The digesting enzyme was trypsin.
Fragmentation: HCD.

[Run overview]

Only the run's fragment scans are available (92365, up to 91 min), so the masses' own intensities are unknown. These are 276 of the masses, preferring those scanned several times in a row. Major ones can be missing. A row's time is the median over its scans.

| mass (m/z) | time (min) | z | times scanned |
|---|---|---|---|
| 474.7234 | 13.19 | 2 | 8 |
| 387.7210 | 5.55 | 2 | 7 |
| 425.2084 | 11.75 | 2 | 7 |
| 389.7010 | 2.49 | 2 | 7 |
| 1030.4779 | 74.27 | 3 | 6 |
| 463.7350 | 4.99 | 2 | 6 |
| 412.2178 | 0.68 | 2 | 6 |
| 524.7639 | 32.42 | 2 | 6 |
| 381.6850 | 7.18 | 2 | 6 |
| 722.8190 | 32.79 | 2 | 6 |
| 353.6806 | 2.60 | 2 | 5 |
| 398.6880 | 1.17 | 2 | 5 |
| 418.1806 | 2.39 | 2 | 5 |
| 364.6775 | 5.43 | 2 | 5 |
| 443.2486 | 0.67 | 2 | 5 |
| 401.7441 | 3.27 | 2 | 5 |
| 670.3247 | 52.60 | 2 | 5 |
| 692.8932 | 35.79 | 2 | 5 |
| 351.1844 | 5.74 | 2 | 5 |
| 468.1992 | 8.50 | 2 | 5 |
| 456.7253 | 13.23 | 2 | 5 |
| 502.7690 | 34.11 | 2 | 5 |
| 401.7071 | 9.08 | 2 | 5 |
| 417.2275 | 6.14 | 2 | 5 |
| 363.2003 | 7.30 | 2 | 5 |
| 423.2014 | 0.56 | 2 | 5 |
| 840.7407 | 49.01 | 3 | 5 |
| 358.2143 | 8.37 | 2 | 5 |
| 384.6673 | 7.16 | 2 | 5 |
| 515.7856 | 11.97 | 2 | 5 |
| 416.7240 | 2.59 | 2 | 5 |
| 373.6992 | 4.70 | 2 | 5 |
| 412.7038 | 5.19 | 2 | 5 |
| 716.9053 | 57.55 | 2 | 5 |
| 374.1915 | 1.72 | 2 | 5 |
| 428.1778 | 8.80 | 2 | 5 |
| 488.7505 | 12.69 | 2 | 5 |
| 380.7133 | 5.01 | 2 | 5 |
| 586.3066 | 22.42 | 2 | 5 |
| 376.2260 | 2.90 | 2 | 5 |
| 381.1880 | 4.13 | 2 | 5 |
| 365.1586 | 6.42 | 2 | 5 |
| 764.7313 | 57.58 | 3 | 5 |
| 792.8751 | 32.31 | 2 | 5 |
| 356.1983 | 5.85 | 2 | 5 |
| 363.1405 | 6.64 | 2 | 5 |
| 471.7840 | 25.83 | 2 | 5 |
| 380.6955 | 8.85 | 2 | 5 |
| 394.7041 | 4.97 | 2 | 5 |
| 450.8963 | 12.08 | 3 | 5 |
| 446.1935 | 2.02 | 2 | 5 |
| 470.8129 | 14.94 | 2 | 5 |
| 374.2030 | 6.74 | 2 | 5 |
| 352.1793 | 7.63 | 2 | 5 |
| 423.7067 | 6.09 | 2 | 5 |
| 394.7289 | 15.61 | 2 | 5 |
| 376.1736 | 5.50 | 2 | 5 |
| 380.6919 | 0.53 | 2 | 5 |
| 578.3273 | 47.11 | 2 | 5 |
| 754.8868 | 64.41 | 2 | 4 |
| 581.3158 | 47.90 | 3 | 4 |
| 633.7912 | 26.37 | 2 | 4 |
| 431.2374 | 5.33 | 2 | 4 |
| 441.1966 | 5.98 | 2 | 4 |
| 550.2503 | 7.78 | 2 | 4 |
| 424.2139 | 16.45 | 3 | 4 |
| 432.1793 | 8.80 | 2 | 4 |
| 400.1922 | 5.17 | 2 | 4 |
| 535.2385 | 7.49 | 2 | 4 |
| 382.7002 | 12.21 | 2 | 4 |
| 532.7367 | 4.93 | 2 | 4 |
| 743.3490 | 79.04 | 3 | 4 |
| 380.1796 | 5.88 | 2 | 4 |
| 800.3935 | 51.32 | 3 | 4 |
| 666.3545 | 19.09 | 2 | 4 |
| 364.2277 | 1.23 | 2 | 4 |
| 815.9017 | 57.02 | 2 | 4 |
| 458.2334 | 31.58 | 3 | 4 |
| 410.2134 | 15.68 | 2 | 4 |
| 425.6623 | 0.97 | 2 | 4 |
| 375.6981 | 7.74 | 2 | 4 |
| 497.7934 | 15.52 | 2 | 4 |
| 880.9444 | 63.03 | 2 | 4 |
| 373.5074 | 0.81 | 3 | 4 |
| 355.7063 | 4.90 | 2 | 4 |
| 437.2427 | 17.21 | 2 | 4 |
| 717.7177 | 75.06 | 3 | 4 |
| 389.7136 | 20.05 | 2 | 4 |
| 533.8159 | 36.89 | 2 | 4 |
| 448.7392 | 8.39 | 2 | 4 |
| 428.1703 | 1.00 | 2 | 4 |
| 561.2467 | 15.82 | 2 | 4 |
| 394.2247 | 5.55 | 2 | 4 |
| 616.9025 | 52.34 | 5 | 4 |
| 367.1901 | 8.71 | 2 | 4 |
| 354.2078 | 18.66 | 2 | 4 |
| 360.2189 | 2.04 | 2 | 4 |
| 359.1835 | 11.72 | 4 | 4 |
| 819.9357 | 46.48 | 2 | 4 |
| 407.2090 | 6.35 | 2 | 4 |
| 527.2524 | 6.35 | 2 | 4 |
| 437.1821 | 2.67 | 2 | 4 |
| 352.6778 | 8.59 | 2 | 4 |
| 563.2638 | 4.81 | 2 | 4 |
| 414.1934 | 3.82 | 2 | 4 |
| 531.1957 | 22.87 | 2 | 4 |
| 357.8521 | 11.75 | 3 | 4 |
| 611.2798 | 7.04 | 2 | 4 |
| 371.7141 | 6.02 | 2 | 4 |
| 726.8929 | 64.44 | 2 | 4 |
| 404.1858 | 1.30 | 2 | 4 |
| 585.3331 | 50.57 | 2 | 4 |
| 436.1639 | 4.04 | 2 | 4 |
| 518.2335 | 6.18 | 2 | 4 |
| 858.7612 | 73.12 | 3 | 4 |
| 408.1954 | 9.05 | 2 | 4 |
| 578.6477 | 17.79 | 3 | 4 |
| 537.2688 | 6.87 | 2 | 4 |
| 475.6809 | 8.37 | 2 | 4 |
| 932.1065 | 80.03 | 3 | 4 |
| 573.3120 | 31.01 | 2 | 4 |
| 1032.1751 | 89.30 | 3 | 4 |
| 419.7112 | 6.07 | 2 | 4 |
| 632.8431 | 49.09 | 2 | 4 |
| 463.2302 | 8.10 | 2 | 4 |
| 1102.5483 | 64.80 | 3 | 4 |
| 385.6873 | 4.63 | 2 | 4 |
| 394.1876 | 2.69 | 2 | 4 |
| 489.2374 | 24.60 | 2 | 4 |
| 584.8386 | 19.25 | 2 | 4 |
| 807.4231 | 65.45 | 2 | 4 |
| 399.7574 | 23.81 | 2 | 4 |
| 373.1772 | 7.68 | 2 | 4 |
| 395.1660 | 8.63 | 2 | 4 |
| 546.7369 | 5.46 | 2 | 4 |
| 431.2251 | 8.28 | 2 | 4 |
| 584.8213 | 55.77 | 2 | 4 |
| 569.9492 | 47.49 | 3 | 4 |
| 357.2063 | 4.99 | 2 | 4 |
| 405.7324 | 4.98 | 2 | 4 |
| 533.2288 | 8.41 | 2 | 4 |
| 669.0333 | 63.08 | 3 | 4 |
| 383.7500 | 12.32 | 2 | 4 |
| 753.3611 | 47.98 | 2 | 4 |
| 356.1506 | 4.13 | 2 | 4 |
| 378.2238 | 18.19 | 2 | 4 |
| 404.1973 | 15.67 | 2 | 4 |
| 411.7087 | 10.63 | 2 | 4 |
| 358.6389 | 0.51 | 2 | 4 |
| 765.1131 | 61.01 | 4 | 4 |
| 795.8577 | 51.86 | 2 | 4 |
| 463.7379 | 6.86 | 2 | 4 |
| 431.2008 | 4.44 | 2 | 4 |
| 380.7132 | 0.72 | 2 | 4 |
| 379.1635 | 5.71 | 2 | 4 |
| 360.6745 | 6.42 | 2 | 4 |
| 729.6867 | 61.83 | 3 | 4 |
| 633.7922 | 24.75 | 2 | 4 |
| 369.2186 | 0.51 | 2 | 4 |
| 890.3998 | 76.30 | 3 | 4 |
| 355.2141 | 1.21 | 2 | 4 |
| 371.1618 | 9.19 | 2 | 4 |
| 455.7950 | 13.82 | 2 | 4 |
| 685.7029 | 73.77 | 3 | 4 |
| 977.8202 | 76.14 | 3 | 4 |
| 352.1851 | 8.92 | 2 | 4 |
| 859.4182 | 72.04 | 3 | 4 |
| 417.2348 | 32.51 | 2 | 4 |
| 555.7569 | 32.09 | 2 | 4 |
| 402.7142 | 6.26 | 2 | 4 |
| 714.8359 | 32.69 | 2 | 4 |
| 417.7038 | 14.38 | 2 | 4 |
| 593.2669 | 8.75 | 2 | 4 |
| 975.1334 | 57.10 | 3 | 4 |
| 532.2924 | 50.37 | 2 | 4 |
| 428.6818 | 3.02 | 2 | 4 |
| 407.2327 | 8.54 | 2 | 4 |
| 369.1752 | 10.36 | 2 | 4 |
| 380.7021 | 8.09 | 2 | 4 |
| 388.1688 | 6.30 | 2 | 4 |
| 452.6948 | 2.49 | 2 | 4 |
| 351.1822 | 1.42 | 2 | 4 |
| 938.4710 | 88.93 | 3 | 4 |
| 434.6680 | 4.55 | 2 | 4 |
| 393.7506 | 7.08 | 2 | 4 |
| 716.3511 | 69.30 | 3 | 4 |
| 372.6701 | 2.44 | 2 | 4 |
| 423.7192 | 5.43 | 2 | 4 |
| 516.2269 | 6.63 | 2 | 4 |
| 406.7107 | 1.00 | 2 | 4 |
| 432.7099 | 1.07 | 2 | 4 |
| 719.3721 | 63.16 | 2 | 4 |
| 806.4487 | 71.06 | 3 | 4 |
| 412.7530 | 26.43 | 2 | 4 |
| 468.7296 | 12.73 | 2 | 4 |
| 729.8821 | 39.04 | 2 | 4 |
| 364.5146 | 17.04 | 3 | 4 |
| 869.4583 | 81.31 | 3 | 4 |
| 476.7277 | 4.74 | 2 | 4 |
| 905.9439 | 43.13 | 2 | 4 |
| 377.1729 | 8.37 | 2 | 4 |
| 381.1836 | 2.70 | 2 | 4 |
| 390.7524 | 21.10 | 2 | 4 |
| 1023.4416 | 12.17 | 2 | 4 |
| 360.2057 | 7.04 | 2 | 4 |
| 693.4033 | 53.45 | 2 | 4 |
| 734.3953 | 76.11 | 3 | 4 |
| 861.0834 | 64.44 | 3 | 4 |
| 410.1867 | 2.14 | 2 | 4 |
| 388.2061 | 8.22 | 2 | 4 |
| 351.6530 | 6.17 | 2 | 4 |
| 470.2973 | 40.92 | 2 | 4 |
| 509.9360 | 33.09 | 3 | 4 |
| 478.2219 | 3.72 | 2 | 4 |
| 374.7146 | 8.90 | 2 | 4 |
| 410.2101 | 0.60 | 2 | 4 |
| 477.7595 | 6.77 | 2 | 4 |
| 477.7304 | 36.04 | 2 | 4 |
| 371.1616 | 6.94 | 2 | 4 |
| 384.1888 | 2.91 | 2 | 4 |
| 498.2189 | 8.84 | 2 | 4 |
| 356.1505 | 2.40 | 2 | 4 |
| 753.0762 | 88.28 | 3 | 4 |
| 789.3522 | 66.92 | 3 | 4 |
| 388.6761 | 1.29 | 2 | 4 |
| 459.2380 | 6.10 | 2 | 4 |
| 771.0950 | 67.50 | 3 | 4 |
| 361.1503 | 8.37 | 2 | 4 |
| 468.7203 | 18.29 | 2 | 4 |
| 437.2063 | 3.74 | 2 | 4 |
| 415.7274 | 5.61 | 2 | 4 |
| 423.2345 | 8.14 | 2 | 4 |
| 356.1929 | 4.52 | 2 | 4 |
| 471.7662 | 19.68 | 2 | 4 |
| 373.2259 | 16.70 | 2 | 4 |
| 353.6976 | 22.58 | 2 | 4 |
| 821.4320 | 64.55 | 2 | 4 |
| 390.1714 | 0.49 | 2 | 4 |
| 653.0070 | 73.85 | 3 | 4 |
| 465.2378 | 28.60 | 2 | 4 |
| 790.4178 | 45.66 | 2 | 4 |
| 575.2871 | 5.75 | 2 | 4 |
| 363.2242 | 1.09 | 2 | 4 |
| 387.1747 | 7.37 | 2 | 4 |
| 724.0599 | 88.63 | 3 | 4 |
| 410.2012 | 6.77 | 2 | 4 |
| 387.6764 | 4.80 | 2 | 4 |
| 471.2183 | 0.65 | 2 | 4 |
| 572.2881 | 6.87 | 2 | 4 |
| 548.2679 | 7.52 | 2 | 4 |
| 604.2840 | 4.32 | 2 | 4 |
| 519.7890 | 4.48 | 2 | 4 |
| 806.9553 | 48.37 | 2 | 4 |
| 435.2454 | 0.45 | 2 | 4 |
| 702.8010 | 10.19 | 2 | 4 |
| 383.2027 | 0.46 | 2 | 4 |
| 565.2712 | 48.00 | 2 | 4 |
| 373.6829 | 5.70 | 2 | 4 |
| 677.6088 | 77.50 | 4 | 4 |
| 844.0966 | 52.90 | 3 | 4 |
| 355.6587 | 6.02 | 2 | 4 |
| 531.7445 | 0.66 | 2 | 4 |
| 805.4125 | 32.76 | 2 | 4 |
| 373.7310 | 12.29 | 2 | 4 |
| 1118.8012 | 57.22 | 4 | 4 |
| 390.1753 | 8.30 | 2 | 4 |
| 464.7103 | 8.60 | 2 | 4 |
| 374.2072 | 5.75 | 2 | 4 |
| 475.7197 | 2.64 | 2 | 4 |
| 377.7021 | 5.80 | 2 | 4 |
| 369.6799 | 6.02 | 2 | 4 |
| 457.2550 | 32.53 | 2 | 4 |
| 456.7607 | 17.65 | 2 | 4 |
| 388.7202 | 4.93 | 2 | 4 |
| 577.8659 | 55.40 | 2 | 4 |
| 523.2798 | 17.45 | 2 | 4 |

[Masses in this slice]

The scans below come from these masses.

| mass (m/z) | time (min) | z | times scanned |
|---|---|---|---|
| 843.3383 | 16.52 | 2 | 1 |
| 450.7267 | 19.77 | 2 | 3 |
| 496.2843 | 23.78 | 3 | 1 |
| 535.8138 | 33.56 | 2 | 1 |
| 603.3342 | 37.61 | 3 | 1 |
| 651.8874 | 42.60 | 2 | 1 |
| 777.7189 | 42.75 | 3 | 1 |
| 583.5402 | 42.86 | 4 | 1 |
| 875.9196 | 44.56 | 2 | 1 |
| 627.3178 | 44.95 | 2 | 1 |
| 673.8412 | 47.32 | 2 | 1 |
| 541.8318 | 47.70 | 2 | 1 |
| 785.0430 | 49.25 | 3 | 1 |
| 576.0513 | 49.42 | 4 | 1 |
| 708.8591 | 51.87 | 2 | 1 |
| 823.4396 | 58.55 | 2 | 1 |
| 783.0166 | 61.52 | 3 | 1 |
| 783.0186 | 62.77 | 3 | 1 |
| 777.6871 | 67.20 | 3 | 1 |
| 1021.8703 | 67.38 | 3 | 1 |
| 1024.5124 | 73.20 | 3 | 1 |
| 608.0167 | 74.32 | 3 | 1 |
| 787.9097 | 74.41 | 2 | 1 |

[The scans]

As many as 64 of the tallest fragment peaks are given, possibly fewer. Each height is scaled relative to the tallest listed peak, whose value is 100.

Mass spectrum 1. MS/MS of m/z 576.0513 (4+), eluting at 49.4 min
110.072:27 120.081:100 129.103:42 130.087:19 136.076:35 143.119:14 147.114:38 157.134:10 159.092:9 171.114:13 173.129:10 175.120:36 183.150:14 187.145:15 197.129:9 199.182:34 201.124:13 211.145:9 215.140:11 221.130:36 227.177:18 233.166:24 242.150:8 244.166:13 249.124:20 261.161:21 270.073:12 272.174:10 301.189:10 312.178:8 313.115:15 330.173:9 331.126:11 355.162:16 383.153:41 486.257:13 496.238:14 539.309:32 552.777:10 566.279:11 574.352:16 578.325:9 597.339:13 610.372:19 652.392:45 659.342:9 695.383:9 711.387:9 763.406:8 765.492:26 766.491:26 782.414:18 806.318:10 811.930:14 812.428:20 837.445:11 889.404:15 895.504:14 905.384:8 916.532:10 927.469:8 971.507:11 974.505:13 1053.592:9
Matches:
1. IFTM(ox)GLPFTSHHGGQILFGPK 0.90
Peak annotations: 147.114 (y1), 244.166 (y2), 301.189 (y3), 916.532 (y9), 1053.592 (y10), 763.406 (y14^2), 811.930 (y15^2), 261.161 (b2), 927.469 (b17^2), 129.103 (y1-H2O), 130.087 (y1-NH3), 233.166 (a2), 110.072 (imm H), 120.081 (imm F), 812.428 (y15^2 isotope)

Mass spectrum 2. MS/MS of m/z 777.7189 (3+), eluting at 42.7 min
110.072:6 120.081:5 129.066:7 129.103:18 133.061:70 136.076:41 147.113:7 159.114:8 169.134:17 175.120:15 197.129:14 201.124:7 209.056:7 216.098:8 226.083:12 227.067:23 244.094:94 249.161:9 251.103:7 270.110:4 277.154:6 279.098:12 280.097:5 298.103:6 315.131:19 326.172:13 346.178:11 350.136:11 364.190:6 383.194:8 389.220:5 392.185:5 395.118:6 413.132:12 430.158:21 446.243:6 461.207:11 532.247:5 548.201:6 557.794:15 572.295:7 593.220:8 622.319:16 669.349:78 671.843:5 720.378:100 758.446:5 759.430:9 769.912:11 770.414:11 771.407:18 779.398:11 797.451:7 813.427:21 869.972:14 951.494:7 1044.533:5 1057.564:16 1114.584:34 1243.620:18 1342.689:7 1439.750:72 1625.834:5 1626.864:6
Matches:
1. DQADYISVPVEGPYKPPHYR 0.99
Peak annotations: 175.120 (y1), 572.295 (y4), 669.349 (y5), 797.451 (y6), 1057.564 (y8), 1114.584 (y9), 557.794 (y9^2), 1243.620 (y10), 622.319 (y10^2), 1342.689 (y11), 671.843 (y11^2), 1439.750 (y12), 720.378 (y12^2), 769.912 (y13^2), 1625.834 (y14), 813.427 (y14^2), 869.972 (y15^2), 951.494 (y16^2), 1044.533 (y18^2), 244.094 (b2), 315.131 (b3), 430.158 (b4), 593.220 (b5), 226.083 (b2-H2O), 227.067 (b2-NH3), 298.103 (b3-NH3), 413.132 (b4-NH3), 216.098 (a2), 169.134 (int(VP-CO)), 197.129 (int(VP)), 201.124 (int(IS)), 249.161 (int(YI-CO)), 251.103 (int(DY-CO)), 277.154 (int(YI)), 279.098 (int(DY)), 326.172 (int(PVE)), 346.178 (int(YIS-H2O)), 350.136 (int(ADY)), 364.190 (int(YIS)), 383.194 (int(PVEG)), 389.220 (int(PYK)), 392.185 (int(DYI)), 446.243 (int(GPYK)), 110.072 (imm H), 136.076 (imm Y), 770.414 (y13^2 isotope)

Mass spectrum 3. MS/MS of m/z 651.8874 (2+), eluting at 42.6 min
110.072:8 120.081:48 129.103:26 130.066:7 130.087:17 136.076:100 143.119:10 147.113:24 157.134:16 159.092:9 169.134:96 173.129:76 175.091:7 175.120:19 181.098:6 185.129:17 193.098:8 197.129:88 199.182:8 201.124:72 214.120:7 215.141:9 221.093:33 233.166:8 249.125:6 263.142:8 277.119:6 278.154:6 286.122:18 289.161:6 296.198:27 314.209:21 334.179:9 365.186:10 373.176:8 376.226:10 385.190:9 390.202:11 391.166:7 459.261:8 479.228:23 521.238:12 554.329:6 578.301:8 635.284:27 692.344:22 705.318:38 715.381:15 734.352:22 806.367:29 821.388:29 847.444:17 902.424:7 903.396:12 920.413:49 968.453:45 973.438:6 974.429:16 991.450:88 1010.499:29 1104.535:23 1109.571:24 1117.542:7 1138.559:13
Matches: no peptide assigned

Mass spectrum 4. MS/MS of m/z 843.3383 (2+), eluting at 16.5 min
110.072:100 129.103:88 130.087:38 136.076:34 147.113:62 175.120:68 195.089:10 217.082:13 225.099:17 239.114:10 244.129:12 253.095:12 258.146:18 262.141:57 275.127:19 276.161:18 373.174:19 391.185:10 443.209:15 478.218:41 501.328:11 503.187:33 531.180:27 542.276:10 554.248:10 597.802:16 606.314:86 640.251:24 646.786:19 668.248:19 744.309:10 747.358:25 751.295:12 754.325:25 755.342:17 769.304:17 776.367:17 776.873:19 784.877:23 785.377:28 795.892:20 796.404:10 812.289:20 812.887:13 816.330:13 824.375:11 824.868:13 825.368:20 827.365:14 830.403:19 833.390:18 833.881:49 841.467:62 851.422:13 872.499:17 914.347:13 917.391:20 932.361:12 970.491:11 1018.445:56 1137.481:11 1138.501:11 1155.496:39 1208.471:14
Matches:
1. YDDHHTYFESEDK 0.99
Peak annotations: 147.113 (y1), 262.141 (y2), 391.185 (y3), 478.218 (y4), 754.325 (y6), 917.391 (y7), 1018.445 (y8), 1155.496 (y9), 646.786 (y10^2), 531.180 (b4), 668.248 (b5), 769.304 (b6), 932.361 (b7), 1208.471 (b9), 129.103 (y1-H2O), 130.087 (y1-NH3), 244.129 (y2-H2O), 373.174 (y3-H2O), 1137.481 (y9-H2O), 751.295 (b6-H2O), 914.347 (b7-H2O), 640.251 (a5), 217.082 (int(ES)), 225.099 (int(DH-CO)), 239.114 (int(HT)), 253.095 (int(DH)), 275.127 (int(HH)), 110.072 (imm H), 136.076 (imm Y)

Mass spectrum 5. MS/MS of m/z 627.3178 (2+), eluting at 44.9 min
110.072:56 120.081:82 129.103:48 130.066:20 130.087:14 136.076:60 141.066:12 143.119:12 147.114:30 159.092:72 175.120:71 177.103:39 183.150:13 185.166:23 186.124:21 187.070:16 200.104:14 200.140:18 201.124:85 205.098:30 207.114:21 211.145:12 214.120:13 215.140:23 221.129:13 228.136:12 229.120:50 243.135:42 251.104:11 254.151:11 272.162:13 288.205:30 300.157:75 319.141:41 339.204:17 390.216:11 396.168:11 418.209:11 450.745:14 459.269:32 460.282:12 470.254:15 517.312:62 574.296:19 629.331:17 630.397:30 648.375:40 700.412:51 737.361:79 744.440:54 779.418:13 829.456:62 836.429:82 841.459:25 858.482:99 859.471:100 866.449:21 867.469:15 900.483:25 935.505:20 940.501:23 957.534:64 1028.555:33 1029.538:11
Matches:
1. GFNVVYDINGR 0.99
Peak annotations: 175.120 (y1), 459.269 (y4), 574.296 (y5), 737.361 (y6), 836.429 (y7), 935.505 (y8), 205.098 (b2), 319.141 (b3), 418.209 (b4), 177.103 (a2), 390.216 (a4), 120.081 (imm F), 136.076 (imm Y)

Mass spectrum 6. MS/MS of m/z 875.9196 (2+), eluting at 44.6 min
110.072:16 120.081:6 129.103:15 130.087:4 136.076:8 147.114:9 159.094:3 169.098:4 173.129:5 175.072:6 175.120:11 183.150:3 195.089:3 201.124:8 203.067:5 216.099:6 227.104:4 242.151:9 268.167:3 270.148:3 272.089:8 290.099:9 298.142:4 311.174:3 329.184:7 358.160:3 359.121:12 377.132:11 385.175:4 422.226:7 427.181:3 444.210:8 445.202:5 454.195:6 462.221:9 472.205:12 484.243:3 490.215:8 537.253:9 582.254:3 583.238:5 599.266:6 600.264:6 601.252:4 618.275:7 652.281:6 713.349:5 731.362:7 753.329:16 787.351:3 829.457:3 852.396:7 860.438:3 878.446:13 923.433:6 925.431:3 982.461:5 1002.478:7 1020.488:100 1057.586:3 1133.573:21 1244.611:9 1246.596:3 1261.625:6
Matches:
1. SSDSLQLPAVTDDTSSK 0.99
Peak annotations: 147.114 (y1), 422.226 (y4), 537.253 (y5), 652.281 (y6), 753.329 (y7), 852.396 (y8), 923.433 (y9), 462.221 (y9^2), 1020.488 (y10), 1133.573 (y11), 1261.625 (y12), 175.072 (b2), 290.099 (b3), 377.132 (b4), 490.215 (b5), 618.275 (b6), 731.362 (b7), 129.103 (y1-H2O), 130.087 (y1-NH3), 1002.478 (y10-H2O), 1244.611 (y12-NH3), 272.089 (b3-H2O), 359.121 (b4-H2O), 472.205 (b5-H2O), 600.264 (b6-H2O), 601.252 (b6-NH3), 713.349 (b7-H2O), 169.098 (int(PA)), 173.129 (int(SL-CO)), 201.124 (int(SL)), 203.067 (int(SD)), 242.151 (int(LQ)), 268.167 (int(PAV)), 311.174 (int(SLQ-H2O)), 329.184 (int(SLQ)), 444.210 (int(DSLQ)), 484.243 (int(PAVTD)), 599.266 (int(PAVTDD))

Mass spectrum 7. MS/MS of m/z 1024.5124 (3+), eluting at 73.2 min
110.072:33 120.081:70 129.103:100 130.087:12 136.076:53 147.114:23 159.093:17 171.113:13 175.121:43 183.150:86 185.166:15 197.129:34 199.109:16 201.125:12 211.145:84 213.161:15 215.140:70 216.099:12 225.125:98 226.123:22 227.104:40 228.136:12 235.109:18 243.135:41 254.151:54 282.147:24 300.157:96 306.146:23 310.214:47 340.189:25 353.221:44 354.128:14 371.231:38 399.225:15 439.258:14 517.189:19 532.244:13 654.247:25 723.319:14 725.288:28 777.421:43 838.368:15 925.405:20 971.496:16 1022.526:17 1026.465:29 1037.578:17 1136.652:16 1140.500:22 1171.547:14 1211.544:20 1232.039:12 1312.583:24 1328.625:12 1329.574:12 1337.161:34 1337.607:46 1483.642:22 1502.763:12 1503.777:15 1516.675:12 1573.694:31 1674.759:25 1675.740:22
Matches:
1. LNTSEGHLESNEGDPELIVFIPFTADVK 0.60
Peak annotations: 147.114 (y1), 777.421 (y7), 1037.578 (y9), 1136.652 (y10), 228.136 (b2), 1483.642 (b14), 129.103 (y1-H2O), 130.087 (y1-NH3), 110.072 (imm H), 120.081 (imm F)

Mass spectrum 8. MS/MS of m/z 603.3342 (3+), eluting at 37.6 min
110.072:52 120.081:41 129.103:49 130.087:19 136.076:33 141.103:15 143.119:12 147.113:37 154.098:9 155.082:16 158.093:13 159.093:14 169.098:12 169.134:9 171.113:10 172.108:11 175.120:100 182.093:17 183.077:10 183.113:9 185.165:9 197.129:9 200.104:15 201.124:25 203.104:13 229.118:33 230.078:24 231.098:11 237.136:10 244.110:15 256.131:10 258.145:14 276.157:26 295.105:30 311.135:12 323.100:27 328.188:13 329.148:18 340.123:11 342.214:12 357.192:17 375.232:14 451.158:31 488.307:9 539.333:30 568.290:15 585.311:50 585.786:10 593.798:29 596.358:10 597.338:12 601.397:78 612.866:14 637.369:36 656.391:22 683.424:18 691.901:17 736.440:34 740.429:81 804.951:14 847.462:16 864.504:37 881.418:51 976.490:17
Matches:
1. QAEPASFPVPTRPVVGR 0.98
Peak annotations: 175.120 (y1), 539.333 (y10^2), 612.866 (y11^2), 691.901 (y13^2), 740.429 (y14^2), 804.951 (y15^2), 200.104 (b2), 329.148 (b3), 158.093 (y1-NH3), 864.504 (y8-NH3), 182.093 (b2-H2O), 183.077 (b2-NH3), 311.135 (b3-H2O), 172.108 (a2), 597.338 (p-H2O^3), 256.131 (int(PAS)), 120.081 (imm F)

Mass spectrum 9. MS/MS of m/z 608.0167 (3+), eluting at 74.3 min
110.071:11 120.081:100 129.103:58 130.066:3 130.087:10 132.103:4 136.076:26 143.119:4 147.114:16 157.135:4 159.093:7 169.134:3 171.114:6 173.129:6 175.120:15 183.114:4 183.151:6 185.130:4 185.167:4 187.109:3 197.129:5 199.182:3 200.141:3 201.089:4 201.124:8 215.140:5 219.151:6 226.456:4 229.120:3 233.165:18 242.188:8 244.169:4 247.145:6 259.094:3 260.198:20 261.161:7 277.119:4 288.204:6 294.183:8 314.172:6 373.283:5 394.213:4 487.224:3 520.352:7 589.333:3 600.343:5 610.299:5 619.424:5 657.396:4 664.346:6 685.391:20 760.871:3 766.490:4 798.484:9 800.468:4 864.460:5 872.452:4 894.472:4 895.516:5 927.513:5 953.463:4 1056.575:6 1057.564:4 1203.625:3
Matches:
1. KIGEVSAIEEFVFLKL 0.99
Peak annotations: 132.103 (y1), 260.198 (y2), 373.283 (y3), 520.352 (y4), 619.424 (y5), 766.490 (y6), 242.188 (b2), 685.391 (b7), 798.484 (b8), 927.513 (b9), 1056.575 (b10), 1203.625 (b11), 657.396 (a7), 314.172 (int(AIE)), 394.213 (int(FVF)), 120.081 (imm F)

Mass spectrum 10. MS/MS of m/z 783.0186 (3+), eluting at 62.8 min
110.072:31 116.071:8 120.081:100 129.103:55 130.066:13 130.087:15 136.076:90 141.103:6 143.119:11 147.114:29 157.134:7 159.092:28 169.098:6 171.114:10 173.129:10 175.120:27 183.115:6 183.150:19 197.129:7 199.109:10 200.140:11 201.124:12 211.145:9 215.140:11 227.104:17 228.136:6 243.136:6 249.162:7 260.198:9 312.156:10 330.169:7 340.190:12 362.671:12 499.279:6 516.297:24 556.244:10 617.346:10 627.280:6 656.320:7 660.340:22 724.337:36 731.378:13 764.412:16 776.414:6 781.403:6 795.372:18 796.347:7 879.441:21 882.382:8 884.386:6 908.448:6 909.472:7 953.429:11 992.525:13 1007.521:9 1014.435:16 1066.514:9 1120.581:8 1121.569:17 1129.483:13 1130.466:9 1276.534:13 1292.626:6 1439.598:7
Matches:
1. KYDFDNTMGGFYIAPAFM(ox)DK 0.90
Peak annotations: 147.114 (y1), 556.244 (y4), 627.280 (y5), 724.337 (y6), 362.671 (y6^2), 795.372 (y7), 908.448 (y8), 884.386 (b7), 1129.483 (b10), 1276.534 (b11), 1439.598 (b12), 129.103 (y1-H2O), 130.087 (y1-NH3), 660.340 (y6-CH4SO), 731.378 (y7-CH4SO), 1007.521 (y9-CH4SO), 120.081 (imm F), 136.076 (imm Y)
Further peaks fit a co-eluting peptide: YHANGLDNEPIEIDFTPPFR, 3+, precursor 782.38. Ions: 175.120 (y1), 516.297 (y4), 617.346 (y5), 656.320 (b6), 764.412 (y6), 879.441 (y7), 992.525 (y8), 1014.435 (b9), 1121.569 (y9)

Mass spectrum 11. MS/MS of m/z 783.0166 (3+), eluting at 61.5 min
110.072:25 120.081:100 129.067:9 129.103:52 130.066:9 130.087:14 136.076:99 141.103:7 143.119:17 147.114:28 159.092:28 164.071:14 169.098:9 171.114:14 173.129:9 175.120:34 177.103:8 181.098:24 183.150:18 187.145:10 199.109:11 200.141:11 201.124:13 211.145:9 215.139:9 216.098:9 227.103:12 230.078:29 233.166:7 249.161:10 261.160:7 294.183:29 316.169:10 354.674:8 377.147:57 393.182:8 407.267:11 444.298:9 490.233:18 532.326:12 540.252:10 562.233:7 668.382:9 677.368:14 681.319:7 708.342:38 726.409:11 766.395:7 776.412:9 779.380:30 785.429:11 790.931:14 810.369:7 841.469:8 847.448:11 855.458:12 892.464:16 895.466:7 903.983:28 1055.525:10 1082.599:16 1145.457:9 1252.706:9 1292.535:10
Matches:
1. KYDFDNTM(ox)GGFYIAPAFMDK 0.90
Peak annotations: 147.114 (y1), 393.182 (y3), 540.252 (y4), 708.342 (y6), 354.674 (y6^2), 779.380 (y7), 892.464 (y8), 1055.525 (y9), 1145.457 (b10), 1292.535 (b11), 129.103 (y1-H2O), 130.087 (y1-NH3), 316.169 (int(PAF)), 377.147 (int(FDN)), 562.233 (int(PAFMD)), 120.081 (imm F), 136.076 (imm Y)

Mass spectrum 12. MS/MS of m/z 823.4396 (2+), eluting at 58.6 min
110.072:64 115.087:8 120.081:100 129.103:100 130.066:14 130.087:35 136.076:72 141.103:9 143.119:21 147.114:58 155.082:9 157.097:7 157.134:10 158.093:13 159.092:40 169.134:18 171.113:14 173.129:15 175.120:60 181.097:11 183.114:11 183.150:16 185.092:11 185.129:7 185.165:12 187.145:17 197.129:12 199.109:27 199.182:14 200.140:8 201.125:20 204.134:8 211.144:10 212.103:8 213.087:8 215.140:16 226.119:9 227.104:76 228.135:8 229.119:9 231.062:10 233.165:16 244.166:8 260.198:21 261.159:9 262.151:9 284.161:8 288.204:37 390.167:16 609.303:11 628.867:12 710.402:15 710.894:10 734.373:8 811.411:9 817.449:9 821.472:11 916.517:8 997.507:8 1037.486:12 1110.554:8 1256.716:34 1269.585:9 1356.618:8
Matches:
1. PEYPDKVELESVLK 0.50
Peak annotations: 147.114 (y1), 260.198 (y2), 1256.716 (y11), 628.867 (y11^2), 710.402 (y12^2), 227.104 (b2), 390.167 (b3), 129.103 (y1-H2O), 130.087 (y1-NH3), 811.411 (b7-H2O), 199.109 (a2), 136.076 (imm Y)

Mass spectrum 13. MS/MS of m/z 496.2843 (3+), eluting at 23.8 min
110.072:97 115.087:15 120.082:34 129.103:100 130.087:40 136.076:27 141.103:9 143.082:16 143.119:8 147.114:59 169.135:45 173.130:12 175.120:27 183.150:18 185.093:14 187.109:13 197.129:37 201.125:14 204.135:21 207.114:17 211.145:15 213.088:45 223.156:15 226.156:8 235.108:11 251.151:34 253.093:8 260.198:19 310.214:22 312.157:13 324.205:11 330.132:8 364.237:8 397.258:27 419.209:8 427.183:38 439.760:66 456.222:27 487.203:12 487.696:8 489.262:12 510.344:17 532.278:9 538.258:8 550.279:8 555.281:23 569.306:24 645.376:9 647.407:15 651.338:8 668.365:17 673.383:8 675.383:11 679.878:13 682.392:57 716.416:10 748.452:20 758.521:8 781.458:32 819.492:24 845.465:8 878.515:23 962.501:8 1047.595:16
Matches:
1. KPDVDIATHIHIK 0.99
Peak annotations: 147.114 (y1), 260.198 (y2), 397.258 (y3), 510.344 (y4), 647.407 (y5), 324.205 (y5^2), 748.452 (y6), 819.492 (y7), 1047.595 (y9), 679.878 (y12^2), 226.156 (b2), 555.281 (b5), 668.365 (b6), 489.262 (b9^2), 129.103 (y1-H2O), 130.087 (y1-NH3), 538.258 (b5-NH3), 651.338 (b6-NH3), 312.157 (int(PDV)), 330.132 (int(DVD)), 364.237 (int(IHI)), 427.183 (int(PDVD)), 110.072 (imm H)

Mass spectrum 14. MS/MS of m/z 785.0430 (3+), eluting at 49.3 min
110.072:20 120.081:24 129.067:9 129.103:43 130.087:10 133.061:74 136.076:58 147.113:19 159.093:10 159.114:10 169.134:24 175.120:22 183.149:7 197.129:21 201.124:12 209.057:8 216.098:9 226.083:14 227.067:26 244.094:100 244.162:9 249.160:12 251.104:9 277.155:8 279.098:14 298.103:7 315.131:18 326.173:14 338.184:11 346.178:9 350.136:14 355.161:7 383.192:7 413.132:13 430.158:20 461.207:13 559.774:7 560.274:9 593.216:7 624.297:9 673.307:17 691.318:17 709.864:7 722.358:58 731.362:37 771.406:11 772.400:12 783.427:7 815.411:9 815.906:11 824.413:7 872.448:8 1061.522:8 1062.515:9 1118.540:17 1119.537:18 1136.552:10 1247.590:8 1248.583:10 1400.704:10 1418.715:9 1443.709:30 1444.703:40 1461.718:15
Matches: unidentified

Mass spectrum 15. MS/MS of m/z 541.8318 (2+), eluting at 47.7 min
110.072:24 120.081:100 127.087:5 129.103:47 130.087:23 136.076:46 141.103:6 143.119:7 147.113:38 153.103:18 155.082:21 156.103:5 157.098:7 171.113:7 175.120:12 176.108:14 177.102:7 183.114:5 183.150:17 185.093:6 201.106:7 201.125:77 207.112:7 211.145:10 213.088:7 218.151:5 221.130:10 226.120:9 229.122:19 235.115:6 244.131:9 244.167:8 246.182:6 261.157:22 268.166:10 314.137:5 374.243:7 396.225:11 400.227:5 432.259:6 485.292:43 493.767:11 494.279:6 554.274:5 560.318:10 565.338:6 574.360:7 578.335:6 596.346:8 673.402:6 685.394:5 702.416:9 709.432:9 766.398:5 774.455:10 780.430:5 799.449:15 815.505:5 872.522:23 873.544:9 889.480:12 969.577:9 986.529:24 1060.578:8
Matches:
1. IPGLQSLINK 0.99
Peak annotations: 147.113 (y1), 261.157 (y2), 374.243 (y3), 574.360 (y5), 702.416 (y6), 815.505 (y7), 872.522 (y8), 969.577 (y9), 485.292 (y9^2), 211.145 (b2), 268.166 (b3), 596.346 (b6), 709.432 (b7), 129.103 (y1-H2O), 130.087 (y1-NH3), 244.131 (y2-NH3), 685.394 (y6-NH3), 578.335 (b6-H2O), 183.150 (a2), 396.225 (int(PGLQ))

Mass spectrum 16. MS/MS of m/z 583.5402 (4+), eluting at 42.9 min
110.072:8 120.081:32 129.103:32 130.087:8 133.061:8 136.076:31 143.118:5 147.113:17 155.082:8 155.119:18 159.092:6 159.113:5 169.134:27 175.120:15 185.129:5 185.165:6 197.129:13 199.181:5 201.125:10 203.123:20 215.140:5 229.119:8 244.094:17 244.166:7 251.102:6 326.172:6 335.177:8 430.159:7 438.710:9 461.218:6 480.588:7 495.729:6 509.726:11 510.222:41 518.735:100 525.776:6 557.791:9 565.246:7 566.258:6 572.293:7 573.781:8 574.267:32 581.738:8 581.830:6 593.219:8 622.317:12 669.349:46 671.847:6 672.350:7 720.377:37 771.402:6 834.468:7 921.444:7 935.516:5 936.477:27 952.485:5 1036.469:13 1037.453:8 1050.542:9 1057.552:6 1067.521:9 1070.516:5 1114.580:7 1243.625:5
The same neutral mass as scan 2, in a different charge state and at about the same time. The peaks in common include scan 2's y5, y8, y9, y9^2, y10, y10^2, y11^2 and y12^2.
Matches:
1. DQADYISVPVEGPYKPPHYR 0.99
Peak annotations: 175.120 (y1), 572.293 (y4), 669.349 (y5), 335.177 (y5^2), 1057.552 (y8), 1114.580 (y9), 557.791 (y9^2), 1243.625 (y10), 622.317 (y10^2), 671.847 (y11^2), 720.377 (y12^2), 480.588 (y12^3), 244.094 (b2), 430.159 (b4), 593.219 (b5), 1070.516 (b10-H2O), 326.172 (int(PVE)), 110.072 (imm H), 136.076 (imm Y), 672.350 (y11^2 isotope)

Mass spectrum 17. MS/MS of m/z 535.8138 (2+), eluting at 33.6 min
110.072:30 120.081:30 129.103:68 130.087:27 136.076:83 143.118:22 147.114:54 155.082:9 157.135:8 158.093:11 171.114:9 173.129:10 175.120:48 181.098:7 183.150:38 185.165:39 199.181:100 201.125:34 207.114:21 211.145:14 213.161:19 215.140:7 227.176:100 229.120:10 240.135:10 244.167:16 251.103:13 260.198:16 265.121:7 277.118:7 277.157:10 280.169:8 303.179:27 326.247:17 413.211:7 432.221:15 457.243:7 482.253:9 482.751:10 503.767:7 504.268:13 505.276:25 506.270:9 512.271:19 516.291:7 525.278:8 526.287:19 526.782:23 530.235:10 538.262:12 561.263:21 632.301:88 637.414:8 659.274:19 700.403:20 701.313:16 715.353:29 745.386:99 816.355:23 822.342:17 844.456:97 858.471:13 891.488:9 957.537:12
Matches:
1. LLVIAEEQR 0.99
Peak annotations: 175.120 (y1), 303.179 (y2), 432.221 (y3), 561.263 (y4), 632.301 (y5), 745.386 (y6), 844.456 (y7), 957.537 (y8), 227.176 (b2), 326.247 (b3), 158.093 (y1-NH3), 199.181 (a2)

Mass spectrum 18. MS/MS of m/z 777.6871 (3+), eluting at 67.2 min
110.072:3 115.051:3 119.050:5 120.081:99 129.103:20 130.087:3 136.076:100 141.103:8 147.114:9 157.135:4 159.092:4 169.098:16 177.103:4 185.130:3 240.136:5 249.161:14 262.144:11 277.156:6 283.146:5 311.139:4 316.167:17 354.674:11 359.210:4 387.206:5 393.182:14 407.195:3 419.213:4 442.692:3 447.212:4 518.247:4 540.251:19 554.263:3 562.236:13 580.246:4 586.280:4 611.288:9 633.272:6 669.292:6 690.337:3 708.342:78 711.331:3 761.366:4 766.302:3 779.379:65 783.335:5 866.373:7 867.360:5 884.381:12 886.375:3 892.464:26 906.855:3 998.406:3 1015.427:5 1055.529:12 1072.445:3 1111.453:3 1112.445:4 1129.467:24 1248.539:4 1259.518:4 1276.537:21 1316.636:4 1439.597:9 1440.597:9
Against scan 11, this peptide measures about 15.99 Da lighter. Shared peaks include scan 11's y1, y3, y4, y6, y6^2, y7, y8 and y9. Moved by the same mass: that scan's b10 to 1129.467, b11 to 1276.537.
Matches:
1. KYDFDNTMGGFYIAPAFMDK 0.99
Peak annotations: 147.114 (y1), 262.144 (y2), 393.182 (y3), 540.251 (y4), 611.288 (y5), 708.342 (y6), 354.674 (y6^2), 779.379 (y7), 892.464 (y8), 1055.529 (y9), 1316.636 (y12), 407.195 (b3), 554.263 (b4), 669.292 (b5), 783.335 (b6), 884.381 (b7), 442.692 (b7^2), 1015.427 (b8), 1072.445 (b9), 1129.467 (b10), 1276.537 (b11), 1439.597 (b12), 129.103 (y1-H2O), 130.087 (y1-NH3), 690.337 (y6-H2O), 761.366 (y7-H2O), 766.302 (b6-NH3), 866.373 (b7-H2O), 867.360 (b7-NH3), 998.406 (b8-NH3), 1111.453 (b10-H2O), 1112.445 (b10-NH3), 1259.518 (b11-NH3), 1248.539 (a11), 115.051 (int(GG)), 141.103 (int(AP-CO)), 157.135 (int(IA-CO)), 169.098 (int(AP)), 185.130 (int(IA)), 240.136 (int(APA)), 249.161 (int(YI-CO)), 277.156 (int(YI)), 283.146 (int(FY-CO)), 311.139 (int(FY)), 316.167 (int(PAF)), 387.206 (int(APAF)), 447.212 (int(PAFM)), 562.236 (int(PAFMD)), 120.081 (imm F), 136.076 (imm Y), 1440.597 (b12 isotope)

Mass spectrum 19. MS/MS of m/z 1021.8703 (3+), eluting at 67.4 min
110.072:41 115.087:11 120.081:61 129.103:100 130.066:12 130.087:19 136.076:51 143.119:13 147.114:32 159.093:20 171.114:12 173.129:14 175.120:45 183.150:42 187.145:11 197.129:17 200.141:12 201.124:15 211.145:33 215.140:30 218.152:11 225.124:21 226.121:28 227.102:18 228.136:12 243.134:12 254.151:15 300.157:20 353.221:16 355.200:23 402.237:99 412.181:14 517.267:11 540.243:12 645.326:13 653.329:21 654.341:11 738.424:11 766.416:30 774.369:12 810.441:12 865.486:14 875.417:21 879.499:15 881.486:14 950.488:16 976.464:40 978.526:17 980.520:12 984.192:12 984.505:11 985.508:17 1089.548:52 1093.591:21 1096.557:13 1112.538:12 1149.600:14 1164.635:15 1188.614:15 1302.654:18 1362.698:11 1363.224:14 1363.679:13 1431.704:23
Matches:
1. LPQGEQLLVDAPEKIENVLTTEQDPSAK as its M+1 isotope 0.99
Peak annotations: 147.114 (y1), 218.152 (y2), 402.237 (y4), 517.267 (y5), 645.326 (y6), 774.369 (y7), 875.417 (y8), 976.464 (y9), 1089.548 (y10), 1188.614 (y11), 1302.654 (y12), 1431.704 (y13), 985.508 (y18^2), 1362.698 (y25^2), 211.145 (b2), 653.329 (b6), 766.416 (b7), 879.499 (b8), 1093.591 (b10), 1164.635 (b11), 129.103 (y1-H2O), 130.087 (y1-NH3), 200.141 (y2-H2O), 201.124 (y2-NH3), 978.526 (b18-H2O^2), 183.150 (a2), 738.424 (a7), 187.145 (int(LT-CO)), 197.129 (int(LT-H2O)), 215.140 (int(LT)), 225.124 (int(IE-H2O)), 226.121 (int(PQ)), 227.102 (int(PE)), 243.134 (int(IE)), 355.200 (int(PEK)), 540.243 (int(PQGEQ))

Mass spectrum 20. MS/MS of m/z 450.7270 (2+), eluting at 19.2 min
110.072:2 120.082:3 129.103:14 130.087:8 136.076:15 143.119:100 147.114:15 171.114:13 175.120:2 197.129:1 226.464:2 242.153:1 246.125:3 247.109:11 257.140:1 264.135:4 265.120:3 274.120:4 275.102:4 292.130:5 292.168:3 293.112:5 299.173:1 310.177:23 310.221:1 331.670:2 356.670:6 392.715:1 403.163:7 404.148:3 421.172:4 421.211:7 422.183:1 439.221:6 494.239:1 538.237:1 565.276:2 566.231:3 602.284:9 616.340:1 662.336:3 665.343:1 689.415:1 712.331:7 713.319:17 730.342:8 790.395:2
Matches:
1. GIQYEYK 0.99
Peak annotations: 147.114 (y1), 310.177 (y2), 439.221 (y3), 602.284 (y4), 730.342 (y5), 171.114 (b2), 299.173 (b3), 129.103 (y1-H2O), 130.087 (y1-NH3), 292.168 (y2-H2O), 421.211 (y3-H2O), 712.331 (y5-H2O), 713.319 (y5-NH3), 356.670 (y5-H2O^2), 143.119 (a2), 242.153 (int(IQ)), 264.135 (int(QY-CO)), 265.120 (int(YE-CO)), 275.102 (int(YE-H2O)), 292.130 (int(QY)), 293.112 (int(YE)), 403.163 (int(QYE-H2O)), 421.172 (int(QYE)), 136.076 (imm Y)

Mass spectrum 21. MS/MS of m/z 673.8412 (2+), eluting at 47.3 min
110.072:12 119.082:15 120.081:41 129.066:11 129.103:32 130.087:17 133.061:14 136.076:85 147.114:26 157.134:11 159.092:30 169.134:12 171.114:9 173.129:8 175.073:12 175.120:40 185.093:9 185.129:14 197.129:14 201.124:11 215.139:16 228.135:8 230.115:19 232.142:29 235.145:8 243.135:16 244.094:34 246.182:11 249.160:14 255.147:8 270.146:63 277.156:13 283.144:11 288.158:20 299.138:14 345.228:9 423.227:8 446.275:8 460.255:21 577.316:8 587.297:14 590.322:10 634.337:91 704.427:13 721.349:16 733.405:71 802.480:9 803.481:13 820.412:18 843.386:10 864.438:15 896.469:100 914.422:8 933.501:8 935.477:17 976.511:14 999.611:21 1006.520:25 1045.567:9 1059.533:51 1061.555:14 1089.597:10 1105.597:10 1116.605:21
Matches:
1. SSLYYVGMTGIR 0.99
Peak annotations: 175.120 (y1), 345.228 (y3), 446.275 (y4), 577.316 (y5), 634.337 (y6), 733.405 (y7), 896.469 (y8), 1059.533 (y9), 175.073 (b2), 288.158 (b3), 270.146 (b3-H2O), 171.114 (int(GI)), 173.129 (int(SL-CO)), 201.124 (int(SL)), 249.160 (int(LY-CO)), 277.156 (int(LY)), 136.076 (imm Y)

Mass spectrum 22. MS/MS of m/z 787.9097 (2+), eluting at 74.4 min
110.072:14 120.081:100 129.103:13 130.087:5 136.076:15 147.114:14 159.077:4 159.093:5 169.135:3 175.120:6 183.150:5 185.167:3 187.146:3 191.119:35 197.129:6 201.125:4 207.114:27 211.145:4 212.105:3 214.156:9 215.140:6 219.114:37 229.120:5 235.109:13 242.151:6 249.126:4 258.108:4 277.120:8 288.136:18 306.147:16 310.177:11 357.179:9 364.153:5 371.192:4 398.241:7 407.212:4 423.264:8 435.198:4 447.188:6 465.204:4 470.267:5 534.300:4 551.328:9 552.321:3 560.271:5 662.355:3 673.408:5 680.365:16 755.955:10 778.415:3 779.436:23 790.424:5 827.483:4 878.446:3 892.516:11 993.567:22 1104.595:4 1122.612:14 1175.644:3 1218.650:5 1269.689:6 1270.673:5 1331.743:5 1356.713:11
Matches:
1. FASFETIVEQIYK 0.50
2. FASFETIVEQLYK 0.50
These differ only by I and L, which have the same mass.
Peak annotations, assuming the first: 147.114 (y1), 310.177 (y2), 423.264 (y3), 551.328 (y4), 680.365 (y5), 779.436 (y6), 892.516 (y7), 993.567 (y8), 1122.612 (y9), 1269.689 (y10), 1356.713 (y11), 219.114 (b2), 306.147 (b3), 129.103 (y1-H2O), 130.087 (y1-NH3), 534.300 (y4-NH3), 662.355 (y5-H2O), 1104.595 (y9-H2O), 288.136 (b3-H2O), 191.119 (a2), 159.077 (int(AS)), 187.146 (int(TI-CO)), 197.129 (int(TI-H2O)), 201.125 (int(VE-CO)), 207.114 (int(SF-CO)), 214.156 (int(QI-CO)), 215.140 (int(TI)), 229.120 (int(VE)), 235.109 (int(SF)), 242.151 (int(QI)), 249.126 (int(FE-CO)), 258.108 (int(EQ)), 277.120 (int(FE)), 357.179 (int(VEQ)), 364.153 (int(SFE)), 371.192 (int(EQI)), 465.204 (int(SFET)), 470.267 (int(IVEQ)), 120.081 (imm F), 136.076 (imm Y)

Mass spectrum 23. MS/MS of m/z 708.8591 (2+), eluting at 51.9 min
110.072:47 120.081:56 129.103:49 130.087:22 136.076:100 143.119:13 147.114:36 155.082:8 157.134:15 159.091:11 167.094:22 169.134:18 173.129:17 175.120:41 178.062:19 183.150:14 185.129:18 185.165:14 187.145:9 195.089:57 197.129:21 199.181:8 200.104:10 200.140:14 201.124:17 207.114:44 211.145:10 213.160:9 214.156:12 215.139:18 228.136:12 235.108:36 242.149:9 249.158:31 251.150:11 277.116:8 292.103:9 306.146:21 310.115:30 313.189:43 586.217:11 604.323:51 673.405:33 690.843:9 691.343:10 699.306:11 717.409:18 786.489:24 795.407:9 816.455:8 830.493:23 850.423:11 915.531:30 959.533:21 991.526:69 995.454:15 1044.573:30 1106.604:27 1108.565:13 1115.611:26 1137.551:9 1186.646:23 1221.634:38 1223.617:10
Matches:
1. GHDFELLPFGAGR as its M+1 isotope 0.50
2. GHDFELIPFGAGR as its M+1 isotope 0.50
These differ only by I and L, which have the same mass.
Peak annotations, assuming the first: 175.120 (y1), 604.323 (y6), 717.409 (y7), 830.493 (y8), 959.533 (y9), 1106.604 (y10), 1221.634 (y11), 195.089 (b2), 310.115 (b3), 699.306 (b6), 292.103 (b3-H2O), 167.094 (a2), 110.072 (imm H), 120.081 (imm F)

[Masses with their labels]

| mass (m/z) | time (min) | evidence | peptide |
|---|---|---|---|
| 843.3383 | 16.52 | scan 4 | YDDHHTYFESEDK |
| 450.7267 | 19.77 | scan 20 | GIQYEYK |
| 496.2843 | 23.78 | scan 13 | KPDVDIATHIHIK |
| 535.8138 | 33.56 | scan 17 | LLVIAEEQR |
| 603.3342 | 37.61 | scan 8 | QAEPASFPVPTRPVVGR |
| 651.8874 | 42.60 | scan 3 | unknown |
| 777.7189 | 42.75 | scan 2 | DQADYISVPVEGPYKPPHYR |
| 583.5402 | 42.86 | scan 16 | DQADYISVPVEGPYKPPHYR |
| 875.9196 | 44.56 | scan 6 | SSDSLQLPAVTDDTSSK |
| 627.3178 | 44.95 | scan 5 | GFNVVYDINGR |
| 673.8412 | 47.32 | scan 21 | SSLYYVGMTGIR |
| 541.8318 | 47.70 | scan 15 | IPGLQSLINK |
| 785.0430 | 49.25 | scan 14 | unknown |
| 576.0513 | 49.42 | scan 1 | IFTM(ox)GLPFTSHHGGQILFGPK |
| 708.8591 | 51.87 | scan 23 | GHDFELLPFGAGR as its M+1 isotope (I or L uncertain) |
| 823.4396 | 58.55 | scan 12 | PEYPDKVELESVLK (uncertain) |
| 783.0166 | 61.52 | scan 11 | KYDFDNTM(ox)GGFYIAPAFMDK |
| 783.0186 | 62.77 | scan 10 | KYDFDNTMGGFYIAPAFM(ox)DK |
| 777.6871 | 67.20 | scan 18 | KYDFDNTMGGFYIAPAFMDK |
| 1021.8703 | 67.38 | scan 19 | LPQGEQLLVDAPEKIENVLTTEQDPSAK as its M+1 isotope |
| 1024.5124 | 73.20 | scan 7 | LNTSEGHLESNEGDPELIVFIPFTADVK (uncertain) |
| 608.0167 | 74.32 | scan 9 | KIGEVSAIEEFVFLKL |
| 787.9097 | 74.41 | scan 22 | FASFETIVEQIYK (I or L uncertain) |